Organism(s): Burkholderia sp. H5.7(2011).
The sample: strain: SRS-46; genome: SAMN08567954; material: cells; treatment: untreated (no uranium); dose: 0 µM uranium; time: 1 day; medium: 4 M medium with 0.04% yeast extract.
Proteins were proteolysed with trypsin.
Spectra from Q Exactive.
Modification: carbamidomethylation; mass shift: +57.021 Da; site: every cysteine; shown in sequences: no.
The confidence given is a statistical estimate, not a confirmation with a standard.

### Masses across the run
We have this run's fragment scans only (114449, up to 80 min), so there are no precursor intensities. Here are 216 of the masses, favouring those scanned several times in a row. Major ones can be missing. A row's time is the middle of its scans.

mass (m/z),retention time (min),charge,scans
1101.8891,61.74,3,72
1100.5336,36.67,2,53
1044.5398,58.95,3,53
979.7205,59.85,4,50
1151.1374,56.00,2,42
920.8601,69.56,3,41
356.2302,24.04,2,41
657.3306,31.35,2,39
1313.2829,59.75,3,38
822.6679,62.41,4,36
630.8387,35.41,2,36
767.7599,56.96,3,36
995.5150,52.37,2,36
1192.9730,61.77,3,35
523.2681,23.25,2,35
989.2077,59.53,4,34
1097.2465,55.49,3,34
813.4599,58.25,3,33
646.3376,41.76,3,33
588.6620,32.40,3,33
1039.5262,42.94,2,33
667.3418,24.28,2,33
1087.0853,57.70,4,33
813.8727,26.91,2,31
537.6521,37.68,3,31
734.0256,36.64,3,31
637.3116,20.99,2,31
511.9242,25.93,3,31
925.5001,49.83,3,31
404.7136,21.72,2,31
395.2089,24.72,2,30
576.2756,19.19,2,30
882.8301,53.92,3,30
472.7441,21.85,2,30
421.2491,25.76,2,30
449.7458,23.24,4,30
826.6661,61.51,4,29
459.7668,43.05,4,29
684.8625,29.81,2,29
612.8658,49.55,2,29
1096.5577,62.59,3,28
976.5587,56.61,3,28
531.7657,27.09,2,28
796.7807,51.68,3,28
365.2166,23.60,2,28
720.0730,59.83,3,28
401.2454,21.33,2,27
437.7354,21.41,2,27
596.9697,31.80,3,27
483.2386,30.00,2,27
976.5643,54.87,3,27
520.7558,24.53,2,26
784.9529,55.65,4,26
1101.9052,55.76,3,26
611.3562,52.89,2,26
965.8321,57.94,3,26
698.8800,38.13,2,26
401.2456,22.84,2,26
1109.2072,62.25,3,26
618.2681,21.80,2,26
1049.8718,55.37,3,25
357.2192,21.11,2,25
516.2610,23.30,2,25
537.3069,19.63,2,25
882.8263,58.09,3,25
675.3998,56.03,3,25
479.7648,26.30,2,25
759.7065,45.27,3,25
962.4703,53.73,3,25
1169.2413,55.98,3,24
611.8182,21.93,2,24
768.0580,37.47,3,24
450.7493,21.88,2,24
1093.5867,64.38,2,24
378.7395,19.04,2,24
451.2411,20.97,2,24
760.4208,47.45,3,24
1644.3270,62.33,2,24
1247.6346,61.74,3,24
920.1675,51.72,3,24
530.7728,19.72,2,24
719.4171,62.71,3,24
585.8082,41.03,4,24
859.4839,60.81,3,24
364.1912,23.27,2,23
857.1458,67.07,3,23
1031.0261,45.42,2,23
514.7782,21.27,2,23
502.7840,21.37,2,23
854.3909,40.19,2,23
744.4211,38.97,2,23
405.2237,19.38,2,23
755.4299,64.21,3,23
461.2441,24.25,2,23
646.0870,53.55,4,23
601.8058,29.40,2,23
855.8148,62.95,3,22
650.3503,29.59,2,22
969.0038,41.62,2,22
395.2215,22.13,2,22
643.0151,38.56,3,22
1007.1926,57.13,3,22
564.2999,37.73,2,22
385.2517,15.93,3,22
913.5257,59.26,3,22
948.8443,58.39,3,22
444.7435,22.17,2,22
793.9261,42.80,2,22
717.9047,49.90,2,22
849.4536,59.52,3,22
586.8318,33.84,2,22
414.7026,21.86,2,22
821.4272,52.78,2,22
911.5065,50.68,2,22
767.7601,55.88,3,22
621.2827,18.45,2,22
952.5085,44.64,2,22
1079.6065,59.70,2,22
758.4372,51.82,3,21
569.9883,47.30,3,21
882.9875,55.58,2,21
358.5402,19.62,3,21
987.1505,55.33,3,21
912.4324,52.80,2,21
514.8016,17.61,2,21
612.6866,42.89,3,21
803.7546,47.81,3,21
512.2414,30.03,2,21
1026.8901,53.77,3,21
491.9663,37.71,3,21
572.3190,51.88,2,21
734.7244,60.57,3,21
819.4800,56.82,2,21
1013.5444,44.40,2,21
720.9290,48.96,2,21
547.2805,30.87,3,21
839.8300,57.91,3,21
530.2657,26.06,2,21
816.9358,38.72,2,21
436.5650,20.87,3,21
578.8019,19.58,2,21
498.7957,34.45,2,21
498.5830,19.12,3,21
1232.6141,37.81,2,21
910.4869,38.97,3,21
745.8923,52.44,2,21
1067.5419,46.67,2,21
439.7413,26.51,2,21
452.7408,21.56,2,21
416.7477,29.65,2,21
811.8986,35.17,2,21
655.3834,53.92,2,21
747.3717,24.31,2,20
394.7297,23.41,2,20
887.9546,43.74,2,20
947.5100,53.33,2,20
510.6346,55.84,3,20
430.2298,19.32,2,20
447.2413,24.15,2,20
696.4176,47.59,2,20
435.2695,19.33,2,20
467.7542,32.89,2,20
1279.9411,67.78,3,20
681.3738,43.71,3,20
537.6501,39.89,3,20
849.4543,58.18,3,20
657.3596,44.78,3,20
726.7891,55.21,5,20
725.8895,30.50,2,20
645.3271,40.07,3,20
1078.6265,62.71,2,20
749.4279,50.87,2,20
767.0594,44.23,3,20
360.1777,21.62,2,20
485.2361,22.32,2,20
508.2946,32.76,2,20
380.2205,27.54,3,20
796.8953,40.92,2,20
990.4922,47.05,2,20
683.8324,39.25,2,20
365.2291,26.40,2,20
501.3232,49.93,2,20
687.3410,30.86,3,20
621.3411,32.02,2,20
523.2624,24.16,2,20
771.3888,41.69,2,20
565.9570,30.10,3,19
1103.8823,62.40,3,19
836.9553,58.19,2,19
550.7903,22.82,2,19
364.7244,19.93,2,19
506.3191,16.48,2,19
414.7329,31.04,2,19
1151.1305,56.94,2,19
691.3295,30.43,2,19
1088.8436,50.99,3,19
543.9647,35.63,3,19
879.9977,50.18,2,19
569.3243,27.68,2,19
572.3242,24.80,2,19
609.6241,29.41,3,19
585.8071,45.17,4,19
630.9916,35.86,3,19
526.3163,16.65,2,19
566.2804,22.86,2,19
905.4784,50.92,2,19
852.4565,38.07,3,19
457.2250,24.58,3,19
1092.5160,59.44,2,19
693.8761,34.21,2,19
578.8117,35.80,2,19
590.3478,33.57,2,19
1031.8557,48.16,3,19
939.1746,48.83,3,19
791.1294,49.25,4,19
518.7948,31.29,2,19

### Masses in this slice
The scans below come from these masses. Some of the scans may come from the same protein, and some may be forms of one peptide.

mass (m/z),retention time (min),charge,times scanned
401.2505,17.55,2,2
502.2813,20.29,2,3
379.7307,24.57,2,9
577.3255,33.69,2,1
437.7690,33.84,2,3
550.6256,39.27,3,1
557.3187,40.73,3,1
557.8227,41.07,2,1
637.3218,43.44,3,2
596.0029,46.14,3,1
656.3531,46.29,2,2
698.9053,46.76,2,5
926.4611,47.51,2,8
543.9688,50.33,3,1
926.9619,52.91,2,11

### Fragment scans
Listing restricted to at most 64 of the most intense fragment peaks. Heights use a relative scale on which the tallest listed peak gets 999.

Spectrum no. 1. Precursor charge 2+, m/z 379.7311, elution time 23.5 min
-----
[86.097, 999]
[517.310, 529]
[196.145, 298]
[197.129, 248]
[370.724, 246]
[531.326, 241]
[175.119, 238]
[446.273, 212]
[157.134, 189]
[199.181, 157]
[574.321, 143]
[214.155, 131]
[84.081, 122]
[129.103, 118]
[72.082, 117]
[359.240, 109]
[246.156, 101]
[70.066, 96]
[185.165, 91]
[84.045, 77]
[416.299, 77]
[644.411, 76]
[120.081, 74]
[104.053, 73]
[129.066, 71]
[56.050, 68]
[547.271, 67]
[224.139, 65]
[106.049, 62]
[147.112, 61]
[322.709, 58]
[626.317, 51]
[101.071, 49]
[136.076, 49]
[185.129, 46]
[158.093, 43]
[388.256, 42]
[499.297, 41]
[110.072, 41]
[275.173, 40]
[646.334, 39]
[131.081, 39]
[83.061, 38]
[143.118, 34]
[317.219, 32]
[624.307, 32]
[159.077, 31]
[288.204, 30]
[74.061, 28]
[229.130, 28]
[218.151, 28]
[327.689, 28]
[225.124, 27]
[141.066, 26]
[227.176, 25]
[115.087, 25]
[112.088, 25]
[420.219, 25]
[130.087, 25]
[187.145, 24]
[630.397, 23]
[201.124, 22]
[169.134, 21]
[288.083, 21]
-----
Annotation: -
Putative IDs: unassigned

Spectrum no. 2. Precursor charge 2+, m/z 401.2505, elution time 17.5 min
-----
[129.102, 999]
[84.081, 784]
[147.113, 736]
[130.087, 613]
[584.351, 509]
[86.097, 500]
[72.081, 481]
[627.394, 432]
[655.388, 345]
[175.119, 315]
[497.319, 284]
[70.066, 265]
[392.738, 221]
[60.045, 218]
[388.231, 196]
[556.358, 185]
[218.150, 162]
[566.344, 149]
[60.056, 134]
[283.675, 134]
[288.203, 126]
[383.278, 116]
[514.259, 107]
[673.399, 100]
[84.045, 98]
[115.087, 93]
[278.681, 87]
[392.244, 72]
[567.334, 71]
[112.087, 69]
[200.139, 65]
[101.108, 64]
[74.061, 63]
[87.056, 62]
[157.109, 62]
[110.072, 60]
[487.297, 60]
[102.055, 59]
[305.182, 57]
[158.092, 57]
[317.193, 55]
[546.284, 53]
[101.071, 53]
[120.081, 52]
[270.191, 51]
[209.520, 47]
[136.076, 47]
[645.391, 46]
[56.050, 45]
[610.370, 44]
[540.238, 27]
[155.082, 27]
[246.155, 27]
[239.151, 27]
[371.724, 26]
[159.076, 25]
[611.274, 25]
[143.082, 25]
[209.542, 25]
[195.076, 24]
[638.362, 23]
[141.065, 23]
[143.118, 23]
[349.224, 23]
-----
Annotation:
mz,ion
60.045,imm S
84.081,imm K-NH3
86.097,imm L/I
87.056,imm N
101.108,imm K
112.087,imm R-NH3
129.102,y1-H2O+
130.087,y1-NH3+
141.065,internal-SA-H2O
147.113,y1+
159.076,internal-SA
200.139,y2-H2O+
218.150,y2+
270.191,b2+
283.675,b5-H2O++
305.182,y3+
383.278,b3+
392.244,prec-H2O++
392.738,prec-NH3++
497.319,b4+
556.358,a5+
566.344,b5-H2O+
584.351,b5+
627.394,a6+
638.362,b6-NH3+
645.391,y6+
655.388,b6+
Putative IDs:
* RLLNSAK | 99%
Source protein: Branched-chain-amino-acid aminotransferase (ilvE, A0A104YLG1, Burkholderia ubonensis)

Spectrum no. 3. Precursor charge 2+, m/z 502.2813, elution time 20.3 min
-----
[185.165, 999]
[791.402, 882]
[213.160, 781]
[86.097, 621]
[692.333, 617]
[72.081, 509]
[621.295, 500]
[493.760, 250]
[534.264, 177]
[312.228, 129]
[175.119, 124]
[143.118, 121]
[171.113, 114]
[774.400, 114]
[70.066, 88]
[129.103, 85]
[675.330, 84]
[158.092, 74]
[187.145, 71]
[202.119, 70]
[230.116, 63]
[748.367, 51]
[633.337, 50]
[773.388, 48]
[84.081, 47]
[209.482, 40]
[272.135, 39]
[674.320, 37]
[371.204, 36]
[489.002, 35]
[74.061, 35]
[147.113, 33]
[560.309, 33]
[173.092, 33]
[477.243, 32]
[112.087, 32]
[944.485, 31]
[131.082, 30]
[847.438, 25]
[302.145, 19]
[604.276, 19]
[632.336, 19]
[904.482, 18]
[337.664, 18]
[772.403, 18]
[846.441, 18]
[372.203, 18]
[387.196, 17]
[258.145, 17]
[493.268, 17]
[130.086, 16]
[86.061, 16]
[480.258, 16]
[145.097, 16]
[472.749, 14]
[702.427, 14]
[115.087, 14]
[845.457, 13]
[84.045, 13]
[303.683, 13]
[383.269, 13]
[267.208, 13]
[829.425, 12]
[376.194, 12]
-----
Annotation:
mz,ion
72.081,imm V
74.061,imm T
86.097,imm L/I
112.087,imm R-NH3
143.118,internal-VA-CO
158.092,y1-NH3+
171.113,internal-VA
175.119,y1+
185.165,a2+
213.160,b2+
258.145,internal-VAS
272.135,y2-NH3+
302.145,y6-H2O++
312.228,b3+
337.664,y7-H2O++
376.194,y3+
383.269,b4+
387.196,y8-H2O++
477.243,y4+
534.264,y5+
621.295,y6+
674.320,y7-H2O+
692.333,y7+
773.388,y8-H2O+
791.402,y8+
904.482,y9+
Putative IDs:
* VIVASGTSNR | 99%
Source protein: a variant or close relative of Ribosomal silencing factor RsfS (rsfS, A0AAX2RMQ6, Burkholderia cepacia)

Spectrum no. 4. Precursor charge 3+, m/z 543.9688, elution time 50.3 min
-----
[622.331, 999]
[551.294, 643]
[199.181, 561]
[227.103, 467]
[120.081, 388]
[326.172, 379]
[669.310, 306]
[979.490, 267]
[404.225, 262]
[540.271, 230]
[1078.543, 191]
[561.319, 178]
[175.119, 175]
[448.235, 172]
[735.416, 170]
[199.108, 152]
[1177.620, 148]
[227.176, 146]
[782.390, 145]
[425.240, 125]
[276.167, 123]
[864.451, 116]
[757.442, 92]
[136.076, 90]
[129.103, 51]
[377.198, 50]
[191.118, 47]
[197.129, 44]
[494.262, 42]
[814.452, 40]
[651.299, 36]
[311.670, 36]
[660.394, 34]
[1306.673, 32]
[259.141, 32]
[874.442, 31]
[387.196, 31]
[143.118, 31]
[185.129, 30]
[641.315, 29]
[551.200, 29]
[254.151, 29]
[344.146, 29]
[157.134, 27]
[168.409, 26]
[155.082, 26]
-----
Annotation:
mz,ion
120.081,imm F
157.134,internal-IA-CO
175.119,y1+
185.129,internal-IA
199.108,internal-PE-CO
199.181,a2+
227.103,internal-PE
227.176,b2+
259.141,y2-NH3+
276.167,y2+
311.670,y5++
326.172,internal-PEV
344.146,internal-VDE
387.196,y3-NH3+
404.225,y3+
425.240,internal-PEVV
540.271,internal-PEVVD
551.294,y4+
622.331,y5+
669.310,internal-PEVVDE
735.416,y6+
864.451,y7+
979.490,y8+
1078.543,y9+
1177.620,y10+
1306.673,y11+
Putative IDs:
* LIPEVVDEIAFQTR | 99%
Source protein: Uncharacterized protein (WI38_02905, A0A118DBQ8, Burkholderia ubonensis)

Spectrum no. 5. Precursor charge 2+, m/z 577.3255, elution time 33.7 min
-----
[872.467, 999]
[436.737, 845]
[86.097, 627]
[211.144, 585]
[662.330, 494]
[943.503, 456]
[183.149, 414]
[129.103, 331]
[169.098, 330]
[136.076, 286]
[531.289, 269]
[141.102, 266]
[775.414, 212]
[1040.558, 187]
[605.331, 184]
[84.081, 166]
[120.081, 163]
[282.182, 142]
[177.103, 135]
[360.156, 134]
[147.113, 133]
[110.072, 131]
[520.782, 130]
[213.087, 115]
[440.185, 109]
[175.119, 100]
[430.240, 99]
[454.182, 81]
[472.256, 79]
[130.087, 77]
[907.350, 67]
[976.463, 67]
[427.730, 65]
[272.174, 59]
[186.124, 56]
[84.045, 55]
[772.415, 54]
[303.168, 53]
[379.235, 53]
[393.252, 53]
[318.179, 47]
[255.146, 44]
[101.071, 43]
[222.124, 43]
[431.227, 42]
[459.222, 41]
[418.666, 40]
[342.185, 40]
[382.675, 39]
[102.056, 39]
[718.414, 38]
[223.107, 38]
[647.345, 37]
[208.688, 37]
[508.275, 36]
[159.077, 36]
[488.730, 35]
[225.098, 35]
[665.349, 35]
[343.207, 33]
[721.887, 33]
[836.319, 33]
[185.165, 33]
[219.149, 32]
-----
Annotation:
mz,ion
86.097,imm L/I
141.102,internal-PA-CO
159.077,internal-SA
169.098,internal-PA
175.119,y1+
183.149,a2+
211.144,b2+
255.146,y2-NH3+
272.174,y2+
282.182,b3+
342.185,internal-PLM
343.207,y3+
379.235,b4+
427.730,y8-H2O++
430.240,y4+
436.737,y8++
472.256,y9++
520.782,y10++
531.289,y5+
662.330,y6+
775.414,y7+
872.467,y8+
943.503,y9+
1040.558,y10+
Putative IDs:
* IPAPLMTSAPR | 99%
Source protein: Uncharacterized protein (WI38_02905, A0A118DBQ8, Burkholderia ubonensis)

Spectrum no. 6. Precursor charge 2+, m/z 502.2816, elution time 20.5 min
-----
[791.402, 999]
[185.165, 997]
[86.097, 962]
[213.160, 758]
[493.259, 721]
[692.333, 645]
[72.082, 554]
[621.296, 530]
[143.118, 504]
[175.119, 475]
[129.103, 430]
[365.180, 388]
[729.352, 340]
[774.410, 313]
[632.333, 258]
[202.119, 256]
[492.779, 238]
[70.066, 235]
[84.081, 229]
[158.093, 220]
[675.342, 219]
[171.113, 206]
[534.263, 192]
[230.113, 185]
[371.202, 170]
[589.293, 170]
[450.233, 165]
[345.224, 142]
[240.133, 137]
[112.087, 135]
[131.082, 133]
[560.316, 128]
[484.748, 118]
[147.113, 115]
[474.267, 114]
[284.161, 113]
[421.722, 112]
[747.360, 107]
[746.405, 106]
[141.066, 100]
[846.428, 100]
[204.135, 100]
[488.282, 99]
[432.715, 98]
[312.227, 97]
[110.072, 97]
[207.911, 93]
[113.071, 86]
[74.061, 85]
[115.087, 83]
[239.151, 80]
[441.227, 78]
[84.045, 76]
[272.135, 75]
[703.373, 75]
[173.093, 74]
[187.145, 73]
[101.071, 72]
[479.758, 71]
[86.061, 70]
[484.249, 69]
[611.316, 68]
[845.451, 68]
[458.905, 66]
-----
Same precursor as scan 3 and at about the same time. Shared peaks include scan 3's b2+, b3+, y1+, y5+, y6+, y7+ and y8+.
Annotation:
mz,ion
72.082,imm V
74.061,imm T
86.097,imm L/I
112.087,imm R-NH3
143.118,internal-VA-CO
158.093,y1-NH3+
171.113,internal-VA
175.119,y1+
185.165,a2+
213.160,b2+
272.135,y2-NH3+
312.227,b3+
534.263,y5+
621.296,y6+
692.333,y7+
791.402,y8+
Putative IDs:
* VIVASGTSNR | 99%
Source protein: a variant or close relative of Ribosomal silencing factor RsfS (rsfS, A0AAX2RMQ6, Burkholderia cepacia)
Another precursor seems to contribute: RVDELTGGR (2+), giving b3+ 371.202, y6+ 632.333, y7+ 747.360, y8+ 846.428

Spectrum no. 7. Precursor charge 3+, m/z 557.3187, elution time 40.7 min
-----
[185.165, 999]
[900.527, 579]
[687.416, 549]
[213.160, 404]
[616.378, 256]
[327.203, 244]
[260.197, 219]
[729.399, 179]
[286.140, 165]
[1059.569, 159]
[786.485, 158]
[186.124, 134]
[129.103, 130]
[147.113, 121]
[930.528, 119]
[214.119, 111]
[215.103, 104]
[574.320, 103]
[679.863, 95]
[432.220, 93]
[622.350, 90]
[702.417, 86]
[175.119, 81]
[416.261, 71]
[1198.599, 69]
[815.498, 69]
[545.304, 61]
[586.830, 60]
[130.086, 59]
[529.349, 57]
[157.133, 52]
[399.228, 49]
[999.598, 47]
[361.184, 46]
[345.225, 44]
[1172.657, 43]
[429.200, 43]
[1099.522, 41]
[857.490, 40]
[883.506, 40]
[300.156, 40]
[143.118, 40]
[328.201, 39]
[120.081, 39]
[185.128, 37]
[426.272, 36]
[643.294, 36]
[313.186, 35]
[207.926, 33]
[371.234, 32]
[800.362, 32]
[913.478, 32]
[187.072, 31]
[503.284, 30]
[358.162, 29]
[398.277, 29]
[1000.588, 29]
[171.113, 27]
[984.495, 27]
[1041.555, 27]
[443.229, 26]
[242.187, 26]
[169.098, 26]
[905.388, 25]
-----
Annotation:
mz,ion
129.103,y1-H2O+
130.086,y1-NH3+
147.113,y1+
157.133,internal-AL-CO
185.128,internal-AL
185.165,a2+
187.072,internal-DA
213.160,b2+
215.103,internal-VD
242.187,y2-H2O+
260.197,y2+
286.140,internal-VDA
300.156,internal-DAL
328.201,internal-KAQ
358.162,internal-ED[Methyl]V
429.200,internal-DALE
443.229,internal-KAQD
503.284,y4+
574.320,y5+
586.830,y10++
622.350,y11++
679.863,y12++
702.417,y6+
729.399,y13++
930.528,y8+
1041.555,y9-H2O+
1059.569,y9+
1172.657,y10+
Putative IDs:
* VIVDALED[Methyl]VKAQDIK | 70%
* VIVDALEDVK[Methyl]AQDIK | 10%
The peaks do not settle the modification site.
Source protein: Ribosomal silencing factor RsfS (rsfS, A0AAX2RMQ6, Burkholderia cepacia), if the peptide is right

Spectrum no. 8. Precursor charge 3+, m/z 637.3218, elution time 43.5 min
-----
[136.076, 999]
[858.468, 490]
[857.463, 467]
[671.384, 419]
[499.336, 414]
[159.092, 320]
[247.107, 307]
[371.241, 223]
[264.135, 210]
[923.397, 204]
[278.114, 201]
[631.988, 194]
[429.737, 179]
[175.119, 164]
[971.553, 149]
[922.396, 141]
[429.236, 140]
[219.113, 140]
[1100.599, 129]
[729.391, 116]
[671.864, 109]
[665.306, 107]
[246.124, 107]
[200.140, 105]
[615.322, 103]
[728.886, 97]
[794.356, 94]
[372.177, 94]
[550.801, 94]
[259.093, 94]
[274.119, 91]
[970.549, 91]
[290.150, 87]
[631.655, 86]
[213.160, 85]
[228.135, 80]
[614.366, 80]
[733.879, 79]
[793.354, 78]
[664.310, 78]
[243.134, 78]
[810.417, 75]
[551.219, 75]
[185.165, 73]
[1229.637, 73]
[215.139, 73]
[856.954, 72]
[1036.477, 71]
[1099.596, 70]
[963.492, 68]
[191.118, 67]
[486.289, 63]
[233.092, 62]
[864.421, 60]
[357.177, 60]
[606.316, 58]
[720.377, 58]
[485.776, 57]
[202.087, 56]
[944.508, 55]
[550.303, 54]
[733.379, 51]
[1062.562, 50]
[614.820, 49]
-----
Annotation:
mz,ion
136.076,imm Y
159.092,imm W
175.119,y1+
200.140,internal-NL-CO
215.139,internal-LE-CO
228.135,internal-NL
243.134,internal-LE
259.093,internal-EE
264.135,a2+
274.119,b2-H2O+
278.114,internal-YN
357.177,internal-NLE
371.241,y3+
372.177,internal-LEE
429.236,y7++
485.776,y8++
499.336,y4+
550.303,y9++
614.366,y5+
614.820,y10++
664.310,b5-H2O+
671.384,y6+
793.354,b6-H2O+
857.463,y7+
922.396,b7-H2O+
970.549,y8+
1099.596,y9+
Putative IDs:
* QYYNLEEIWGDKPVR | 99%
Source protein: Ribosomal silencing factor RsfS (rsfS, A0AAX2RMQ6, Burkholderia cepacia)
Another precursor seems to contribute: VLVVNDAFELR (2+), giving b2+ 213.160, b8+ 858.468, y7+ 864.421, y8+ 963.492, y9+ 1062.562, b10+ 1100.599

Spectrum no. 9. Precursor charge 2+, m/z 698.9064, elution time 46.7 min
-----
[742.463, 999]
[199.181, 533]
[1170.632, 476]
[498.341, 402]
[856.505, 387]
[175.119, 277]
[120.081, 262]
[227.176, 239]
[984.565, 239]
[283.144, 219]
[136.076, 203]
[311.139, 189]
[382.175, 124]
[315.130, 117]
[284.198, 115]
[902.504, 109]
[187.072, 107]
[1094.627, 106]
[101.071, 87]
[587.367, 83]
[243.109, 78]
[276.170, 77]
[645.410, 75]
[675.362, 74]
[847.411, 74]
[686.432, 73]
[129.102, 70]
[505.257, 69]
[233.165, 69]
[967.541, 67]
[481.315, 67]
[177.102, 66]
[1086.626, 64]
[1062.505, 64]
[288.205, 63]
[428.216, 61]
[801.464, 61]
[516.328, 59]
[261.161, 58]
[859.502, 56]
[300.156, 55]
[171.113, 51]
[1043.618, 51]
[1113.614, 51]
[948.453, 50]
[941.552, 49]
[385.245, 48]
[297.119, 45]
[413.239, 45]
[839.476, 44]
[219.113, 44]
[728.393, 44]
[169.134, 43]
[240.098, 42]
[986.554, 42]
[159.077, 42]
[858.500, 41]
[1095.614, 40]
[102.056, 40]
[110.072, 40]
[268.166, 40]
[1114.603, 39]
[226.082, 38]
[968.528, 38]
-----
Annotation:
mz,ion
101.071,imm Q
102.056,imm E
120.081,imm F
159.077,internal-GE-CO
171.113,internal-LG
175.119,y1+
187.072,internal-GE
199.181,a2+
227.176,b2+
243.109,internal-QN
284.198,b3+
288.205,y2+
297.119,internal-GEQ-H2O
300.156,internal-LGE
315.130,internal-GEQ
385.245,a4+
413.239,b4+
428.216,internal-LGEQ
481.315,y4-NH3+
498.341,y4+
645.410,y5+
742.463,y6+
839.476,y7-NH3+
856.505,y7+
967.541,y8-NH3+
984.565,y8+
1113.614,y9+
1170.632,y10+
Putative IDs:
* LLGEQNPFPLIR | 99%
Source protein: Uncharacterized protein (WI38_02905, A0A118DBQ8, Burkholderia ubonensis)

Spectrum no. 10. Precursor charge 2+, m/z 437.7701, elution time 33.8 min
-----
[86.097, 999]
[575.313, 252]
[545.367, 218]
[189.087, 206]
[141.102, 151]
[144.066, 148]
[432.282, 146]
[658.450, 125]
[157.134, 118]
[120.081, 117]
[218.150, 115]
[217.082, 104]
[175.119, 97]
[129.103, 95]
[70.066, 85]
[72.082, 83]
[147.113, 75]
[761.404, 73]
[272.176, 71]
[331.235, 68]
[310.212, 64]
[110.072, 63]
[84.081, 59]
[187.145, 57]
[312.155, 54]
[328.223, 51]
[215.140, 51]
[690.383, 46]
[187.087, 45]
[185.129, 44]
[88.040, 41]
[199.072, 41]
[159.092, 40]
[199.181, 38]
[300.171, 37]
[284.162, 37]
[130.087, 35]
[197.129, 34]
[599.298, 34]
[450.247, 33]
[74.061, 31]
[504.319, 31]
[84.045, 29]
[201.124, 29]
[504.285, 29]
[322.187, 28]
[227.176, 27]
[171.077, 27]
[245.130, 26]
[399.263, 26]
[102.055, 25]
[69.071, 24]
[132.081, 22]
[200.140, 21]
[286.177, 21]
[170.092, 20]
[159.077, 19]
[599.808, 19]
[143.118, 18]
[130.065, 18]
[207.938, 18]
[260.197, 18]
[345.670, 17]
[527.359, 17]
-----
Annotation:
mz,ion
74.061,imm T
84.081,imm K-NH3
86.097,imm L/I
88.040,a1+
129.103,y1-H2O+
130.087,y1-NH3+
147.113,y1+
157.134,internal-LA-CO
185.129,internal-LA
187.145,internal-TI-CO
189.087,a2+
197.129,internal-TI-H2O
199.072,b2-H2O+
199.181,internal-II-CO
200.140,y2-H2O+
201.124,y2-NH3+
215.140,internal-TI
217.082,b2+
218.150,y2+
227.176,internal-II
286.177,internal-TLA
310.212,internal-TII-H2O
312.155,b3-H2O+
328.223,internal-TII
331.235,y3+
399.263,internal-ITLA
432.282,y4+
527.359,y5-H2O+
545.367,y5+
658.450,y6+
Putative IDs:
* DTIITLAK | 99%
Source protein: Branched-chain-amino-acid aminotransferase (ilvE, A0A104YLG1, Burkholderia ubonensis)

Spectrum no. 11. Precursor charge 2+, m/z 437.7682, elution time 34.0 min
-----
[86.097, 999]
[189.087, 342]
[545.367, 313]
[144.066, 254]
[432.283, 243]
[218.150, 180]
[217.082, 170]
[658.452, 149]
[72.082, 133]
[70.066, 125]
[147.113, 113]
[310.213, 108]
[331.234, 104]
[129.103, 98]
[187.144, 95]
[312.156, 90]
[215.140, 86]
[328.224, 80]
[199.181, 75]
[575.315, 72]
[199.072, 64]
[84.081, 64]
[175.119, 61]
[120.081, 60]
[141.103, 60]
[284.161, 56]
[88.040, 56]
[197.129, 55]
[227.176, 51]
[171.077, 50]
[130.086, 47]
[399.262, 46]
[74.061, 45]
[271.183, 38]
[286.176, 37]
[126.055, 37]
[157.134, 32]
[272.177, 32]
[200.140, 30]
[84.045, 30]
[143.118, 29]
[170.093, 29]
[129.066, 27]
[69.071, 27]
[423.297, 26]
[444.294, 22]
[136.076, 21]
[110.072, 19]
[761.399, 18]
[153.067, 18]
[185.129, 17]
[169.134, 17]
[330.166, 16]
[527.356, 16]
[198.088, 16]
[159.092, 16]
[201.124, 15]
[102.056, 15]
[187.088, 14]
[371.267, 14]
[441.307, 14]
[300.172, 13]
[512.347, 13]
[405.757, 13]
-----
Same precursor as scan 10 and at about the same time. Recurring here: scan 10's b2+, y1+, y2+, y3+, y4+, y5+ and y6+.
Annotation:
mz,ion
74.061,imm T
84.081,imm K-NH3
86.097,imm L/I
88.040,a1+
129.103,y1-H2O+
130.086,y1-NH3+
147.113,y1+
157.134,internal-LA-CO
185.129,internal-LA
187.144,internal-TI-CO
189.087,a2+
197.129,internal-TI-H2O
199.072,b2-H2O+
199.181,internal-II-CO
200.140,y2-H2O+
201.124,y2-NH3+
215.140,internal-TI
217.082,b2+
218.150,y2+
227.176,internal-II
286.176,internal-TLA
310.213,internal-TII-H2O
312.156,b3-H2O+
328.224,internal-TII
330.166,b3+
331.234,y3+
399.262,internal-ITLA
432.283,y4+
441.307,internal-IITL
527.356,y5-H2O+
545.367,y5+
658.452,y6+
Putative IDs:
* DTIITLAK | 99%
Source protein: Branched-chain-amino-acid aminotransferase (ilvE, A0A104YLG1, Burkholderia ubonensis)

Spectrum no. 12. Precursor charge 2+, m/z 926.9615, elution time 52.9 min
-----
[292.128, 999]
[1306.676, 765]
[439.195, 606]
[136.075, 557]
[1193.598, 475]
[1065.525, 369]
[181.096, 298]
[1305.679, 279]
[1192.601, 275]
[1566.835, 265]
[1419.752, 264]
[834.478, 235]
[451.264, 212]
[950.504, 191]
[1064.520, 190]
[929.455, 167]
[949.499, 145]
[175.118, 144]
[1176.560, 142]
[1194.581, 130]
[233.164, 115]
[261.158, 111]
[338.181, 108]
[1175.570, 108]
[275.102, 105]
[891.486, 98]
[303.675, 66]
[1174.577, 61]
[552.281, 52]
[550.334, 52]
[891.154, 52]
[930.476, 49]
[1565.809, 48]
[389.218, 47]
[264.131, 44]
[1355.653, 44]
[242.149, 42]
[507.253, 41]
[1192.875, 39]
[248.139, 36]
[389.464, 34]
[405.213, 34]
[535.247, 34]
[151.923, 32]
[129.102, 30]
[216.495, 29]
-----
Annotation: -
Putative IDs: no confident match

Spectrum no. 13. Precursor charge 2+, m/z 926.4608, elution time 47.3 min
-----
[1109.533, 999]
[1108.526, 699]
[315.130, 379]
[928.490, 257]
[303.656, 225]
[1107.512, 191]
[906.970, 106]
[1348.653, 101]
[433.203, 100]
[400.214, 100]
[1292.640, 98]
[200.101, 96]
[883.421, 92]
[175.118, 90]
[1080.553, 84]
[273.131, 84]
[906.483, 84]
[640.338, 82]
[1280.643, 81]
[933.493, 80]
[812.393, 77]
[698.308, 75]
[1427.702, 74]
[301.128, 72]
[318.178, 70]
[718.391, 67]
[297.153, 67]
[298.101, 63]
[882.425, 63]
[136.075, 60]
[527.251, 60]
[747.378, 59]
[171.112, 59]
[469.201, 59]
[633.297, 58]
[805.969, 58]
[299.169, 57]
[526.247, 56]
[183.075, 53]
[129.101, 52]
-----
Annotation: -
Putative IDs: no confident match

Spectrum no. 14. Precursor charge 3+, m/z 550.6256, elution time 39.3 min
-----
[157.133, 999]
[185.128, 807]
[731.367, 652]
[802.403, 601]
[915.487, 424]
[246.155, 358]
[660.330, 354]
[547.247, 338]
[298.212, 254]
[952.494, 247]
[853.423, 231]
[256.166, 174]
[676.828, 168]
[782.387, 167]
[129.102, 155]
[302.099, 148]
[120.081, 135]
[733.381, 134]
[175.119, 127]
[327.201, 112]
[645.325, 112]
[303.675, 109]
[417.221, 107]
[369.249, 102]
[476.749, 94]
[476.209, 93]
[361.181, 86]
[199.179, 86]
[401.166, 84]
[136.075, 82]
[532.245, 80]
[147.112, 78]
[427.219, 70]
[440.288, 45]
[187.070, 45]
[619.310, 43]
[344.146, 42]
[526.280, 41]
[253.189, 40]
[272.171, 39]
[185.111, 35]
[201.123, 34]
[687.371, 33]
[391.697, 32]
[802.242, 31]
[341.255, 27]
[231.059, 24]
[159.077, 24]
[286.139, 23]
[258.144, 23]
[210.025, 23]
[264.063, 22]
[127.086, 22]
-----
Annotation:
mz,ion
157.133,a2+
159.077,internal-DA-CO
175.119,y1+
185.128,b2+
187.070,internal-DA
231.059,internal-DD
286.139,internal-DAV
298.212,b3+
302.099,internal-DDA
344.146,internal-IDD
391.697,y6++
401.166,internal-DDAV
417.221,y3+
427.219,y7++
476.749,y8++
526.280,y9++
532.245,y4+
619.310,y11++
645.325,y5+
676.828,y12++
782.387,y6+
853.423,y7+
952.494,y8+
Putative IDs:
* ALIDDAVVAHIDNQR | 99%
Source protein: MarR family transcriptional regulator (VL15_36985, A0A0J5Z3I9, Burkholderia cepacia)
Another precursor seems to contribute: AILAALADDAR (2+), giving y2+ 246.155, y3+ 361.181, b4+ 369.249, b5+ 440.288, y4+ 476.209, y5+ 547.247, y6+ 660.330, y7+ 731.367, y8+ 802.403, y9+ 915.487

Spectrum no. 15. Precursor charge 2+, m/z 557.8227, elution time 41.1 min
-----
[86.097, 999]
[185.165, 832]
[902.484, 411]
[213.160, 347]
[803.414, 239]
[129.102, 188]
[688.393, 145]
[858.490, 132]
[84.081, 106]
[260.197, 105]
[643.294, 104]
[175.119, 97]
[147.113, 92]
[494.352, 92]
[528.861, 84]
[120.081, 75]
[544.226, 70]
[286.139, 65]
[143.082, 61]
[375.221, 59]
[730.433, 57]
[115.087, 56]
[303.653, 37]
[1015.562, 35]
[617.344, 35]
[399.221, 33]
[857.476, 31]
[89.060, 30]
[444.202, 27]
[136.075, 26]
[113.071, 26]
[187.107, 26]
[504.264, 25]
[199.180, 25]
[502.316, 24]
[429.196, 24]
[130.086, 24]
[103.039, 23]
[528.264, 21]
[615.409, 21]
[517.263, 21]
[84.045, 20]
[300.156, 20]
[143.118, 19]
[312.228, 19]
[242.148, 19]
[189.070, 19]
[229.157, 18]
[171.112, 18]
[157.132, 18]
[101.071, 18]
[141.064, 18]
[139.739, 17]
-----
Annotation: -
Putative IDs: no reliable match

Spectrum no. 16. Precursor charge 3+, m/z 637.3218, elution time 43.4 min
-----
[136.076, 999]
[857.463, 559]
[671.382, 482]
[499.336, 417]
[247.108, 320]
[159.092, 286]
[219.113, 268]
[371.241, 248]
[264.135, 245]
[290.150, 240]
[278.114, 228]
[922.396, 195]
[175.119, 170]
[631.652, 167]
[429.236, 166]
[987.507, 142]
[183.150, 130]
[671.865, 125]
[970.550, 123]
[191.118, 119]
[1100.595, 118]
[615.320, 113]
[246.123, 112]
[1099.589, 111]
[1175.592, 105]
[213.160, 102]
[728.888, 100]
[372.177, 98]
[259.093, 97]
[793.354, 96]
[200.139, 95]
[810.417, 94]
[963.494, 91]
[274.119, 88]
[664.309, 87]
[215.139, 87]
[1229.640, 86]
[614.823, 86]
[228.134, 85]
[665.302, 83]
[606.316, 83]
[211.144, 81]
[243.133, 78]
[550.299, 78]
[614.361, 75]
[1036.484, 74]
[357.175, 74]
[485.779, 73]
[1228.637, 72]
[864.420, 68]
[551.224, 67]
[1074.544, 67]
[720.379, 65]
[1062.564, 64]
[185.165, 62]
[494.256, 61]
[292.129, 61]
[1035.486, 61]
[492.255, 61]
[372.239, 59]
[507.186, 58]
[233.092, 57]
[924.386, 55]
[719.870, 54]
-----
Same precursor as scan 8 and at about the same time. Shared peaks include scan 8's y6+, y7+, y7++, y8+, y8++, y9+, y9++ and y10++.
Annotation:
mz,ion
136.076,imm Y
159.092,imm W
175.119,y1+
200.139,internal-NL-CO
215.139,internal-LE-CO
228.134,internal-NL
243.133,internal-LE
259.093,internal-EE
264.135,a2+
274.119,b2-H2O+
278.114,internal-YN
292.129,b2+
357.175,internal-NLE
371.241,y3+
372.177,internal-LEE
429.236,y7++
485.779,y8++
499.336,y4+
550.299,y9++
551.224,b4-H2O+
614.361,y5+
614.823,y10++
615.320,y10++ M+1
664.309,b5-H2O+
671.382,y6+
719.870,y12-NH3++
720.379,y12-NH3++ M+1
793.354,b6-H2O+
857.463,y7+
922.396,b7-H2O+
970.550,y8+
1035.486,b8-H2O+
1036.484,b8-H2O+ M+1
1099.589,y9+
1228.637,y10+
1229.640,y10+ M+1
Putative IDs:
* QYYNLEEIWGDKPVR | 99%
Source protein: Ribosomal silencing factor RsfS (rsfS, A0AAX2RMQ6, Burkholderia cepacia)
Another precursor seems to contribute: VLVVNDAFELR (2+), giving b2+ 213.160, y7+ 864.420, y8+ 963.494, y9+ 1062.564, b10+ 1100.595

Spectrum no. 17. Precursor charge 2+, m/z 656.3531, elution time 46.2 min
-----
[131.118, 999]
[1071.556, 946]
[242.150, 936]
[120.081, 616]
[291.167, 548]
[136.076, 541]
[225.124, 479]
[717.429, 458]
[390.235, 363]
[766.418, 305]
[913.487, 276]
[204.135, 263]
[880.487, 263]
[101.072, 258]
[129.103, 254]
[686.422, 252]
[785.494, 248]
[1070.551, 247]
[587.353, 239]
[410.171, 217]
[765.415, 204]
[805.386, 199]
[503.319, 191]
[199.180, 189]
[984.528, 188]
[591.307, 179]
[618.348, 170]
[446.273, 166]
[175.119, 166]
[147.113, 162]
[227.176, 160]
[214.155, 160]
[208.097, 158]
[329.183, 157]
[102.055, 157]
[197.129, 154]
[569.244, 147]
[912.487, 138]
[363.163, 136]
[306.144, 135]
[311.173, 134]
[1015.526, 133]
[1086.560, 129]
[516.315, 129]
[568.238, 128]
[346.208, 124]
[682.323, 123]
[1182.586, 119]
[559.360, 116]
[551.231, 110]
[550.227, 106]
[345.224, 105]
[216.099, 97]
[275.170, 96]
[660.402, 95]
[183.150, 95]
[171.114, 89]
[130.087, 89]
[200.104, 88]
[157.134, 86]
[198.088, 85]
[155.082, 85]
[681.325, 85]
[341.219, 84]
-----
Annotation:
mz,ion
101.072,imm Q
120.081,imm F
129.103,y1-H2O+
130.087,y1-NH3+
147.113,y1+
204.135,y2+
214.155,a2+
225.124,b2-NH3+
242.150,b2+
291.167,y3+
306.144,internal-SAF
311.173,b3-H2O+
329.183,b3+
390.235,y4+
410.171,internal-FFD
503.319,y5+
618.348,y6+
765.415,y7+
912.487,y8+
1070.551,y10+
Putative IDs:
* LQSAFFDIVSGK | 99%
Source protein: Branched-chain-amino-acid aminotransferase (ilvE, A0A104YLG1, Burkholderia ubonensis)

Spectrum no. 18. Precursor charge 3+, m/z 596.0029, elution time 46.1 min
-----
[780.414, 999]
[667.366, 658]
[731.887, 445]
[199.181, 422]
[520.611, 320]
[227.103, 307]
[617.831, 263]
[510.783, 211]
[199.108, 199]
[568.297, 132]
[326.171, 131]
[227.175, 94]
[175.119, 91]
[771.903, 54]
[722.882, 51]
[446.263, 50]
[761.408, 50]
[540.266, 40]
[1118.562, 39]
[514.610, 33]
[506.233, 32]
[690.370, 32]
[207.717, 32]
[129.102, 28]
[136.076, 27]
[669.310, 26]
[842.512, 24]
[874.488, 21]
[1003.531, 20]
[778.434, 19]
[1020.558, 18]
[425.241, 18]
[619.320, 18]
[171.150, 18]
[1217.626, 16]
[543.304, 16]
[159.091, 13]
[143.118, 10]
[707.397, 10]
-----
Relative to scan 4, the neutral mass is about 156.10 Da heavier. Recurring here: that scan's b2+ and y1+. Moved by the same mass: scan 4's y4+ to 707.397 (y5+ here), y5+ to 778.434 (y6+ here), y7+ to 1020.558 (y8+ here).
Annotation:
mz,ion
175.119,y1+
199.108,internal-PE-CO
199.181,a2+
227.103,internal-PE
227.175,b2+
326.171,internal-PEV
425.241,internal-PEVV
446.263,y7++
510.783,y8++
520.611,y13+++
540.266,internal-PEVVD
543.304,y4-NH3+
568.297,y9++
617.831,y10++
667.366,y11++
669.310,internal-PEVVDE
690.370,y5-NH3+
707.397,y5+
722.882,y12-H2O++
731.887,y12++
761.408,y6-NH3+
771.903,y13-NH3++
778.434,y6+
780.414,y13++
874.488,y7-NH3+
1003.531,y8-NH3+
1020.558,y8+
1118.562,y9-NH3+
1217.626,y10-NH3+
Putative IDs:
* LIPEVVDEIAFQTRR | 99%
Source protein: Uncharacterized protein (WI38_02905, A0A118DBQ8, Burkholderia ubonensis)

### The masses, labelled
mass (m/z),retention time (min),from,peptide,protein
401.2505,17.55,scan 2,RLLNSAK,ilvE
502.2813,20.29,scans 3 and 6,VIVASGTSNR,a variant or close relative of rsfS
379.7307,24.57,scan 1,unlabelled,-
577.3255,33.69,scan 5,IPAPLMTSAPR,Uncharacterized protein (A0A118DBQ8)
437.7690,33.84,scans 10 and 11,DTIITLAK,ilvE
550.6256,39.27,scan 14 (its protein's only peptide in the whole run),ALIDDAVVAHIDNQR,MarR family transcriptional regulator (A0A0J5Z3I9) (rests on one peptide)
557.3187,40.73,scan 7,VIVDALED[Methyl]VKAQDIK (uncertain),"rsfS, if the peptide is right"
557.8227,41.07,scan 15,unlabelled,-
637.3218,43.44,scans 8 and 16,QYYNLEEIWGDKPVR,rsfS
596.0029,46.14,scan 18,LIPEVVDEIAFQTRR,Uncharacterized protein (A0A118DBQ8)
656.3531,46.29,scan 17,LQSAFFDIVSGK,ilvE
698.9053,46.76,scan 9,LLGEQNPFPLIR,Uncharacterized protein (A0A118DBQ8)
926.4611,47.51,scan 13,unlabelled,-
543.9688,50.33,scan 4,LIPEVVDEIAFQTR,Uncharacterized protein (A0A118DBQ8)
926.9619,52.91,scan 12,unlabelled,-

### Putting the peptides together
- Scans 2, 10, 11 and 17: 3 peptides of Branched-chain-amino-acid aminotransferase (ilvE, A0A104YLG1, Burkholderia ubonensis). These scans cover residues 62-68, 224-231 and 285-296 of its 307 residues.
- Scans 3, 6, 8 and 16: 2 peptides of Ribosomal silencing factor RsfS (rsfS, A0AAX2RMQ6, Burkholderia cepacia) or of its close relatives. Scan 7 may belong here too.
- Scans 4, 5, 9 and 18: 4 peptides of Uncharacterized protein (WI38_02905, A0A118DBQ8, Burkholderia ubonensis). These scans cover residues 164-175 and 314-339 of its 424 residues.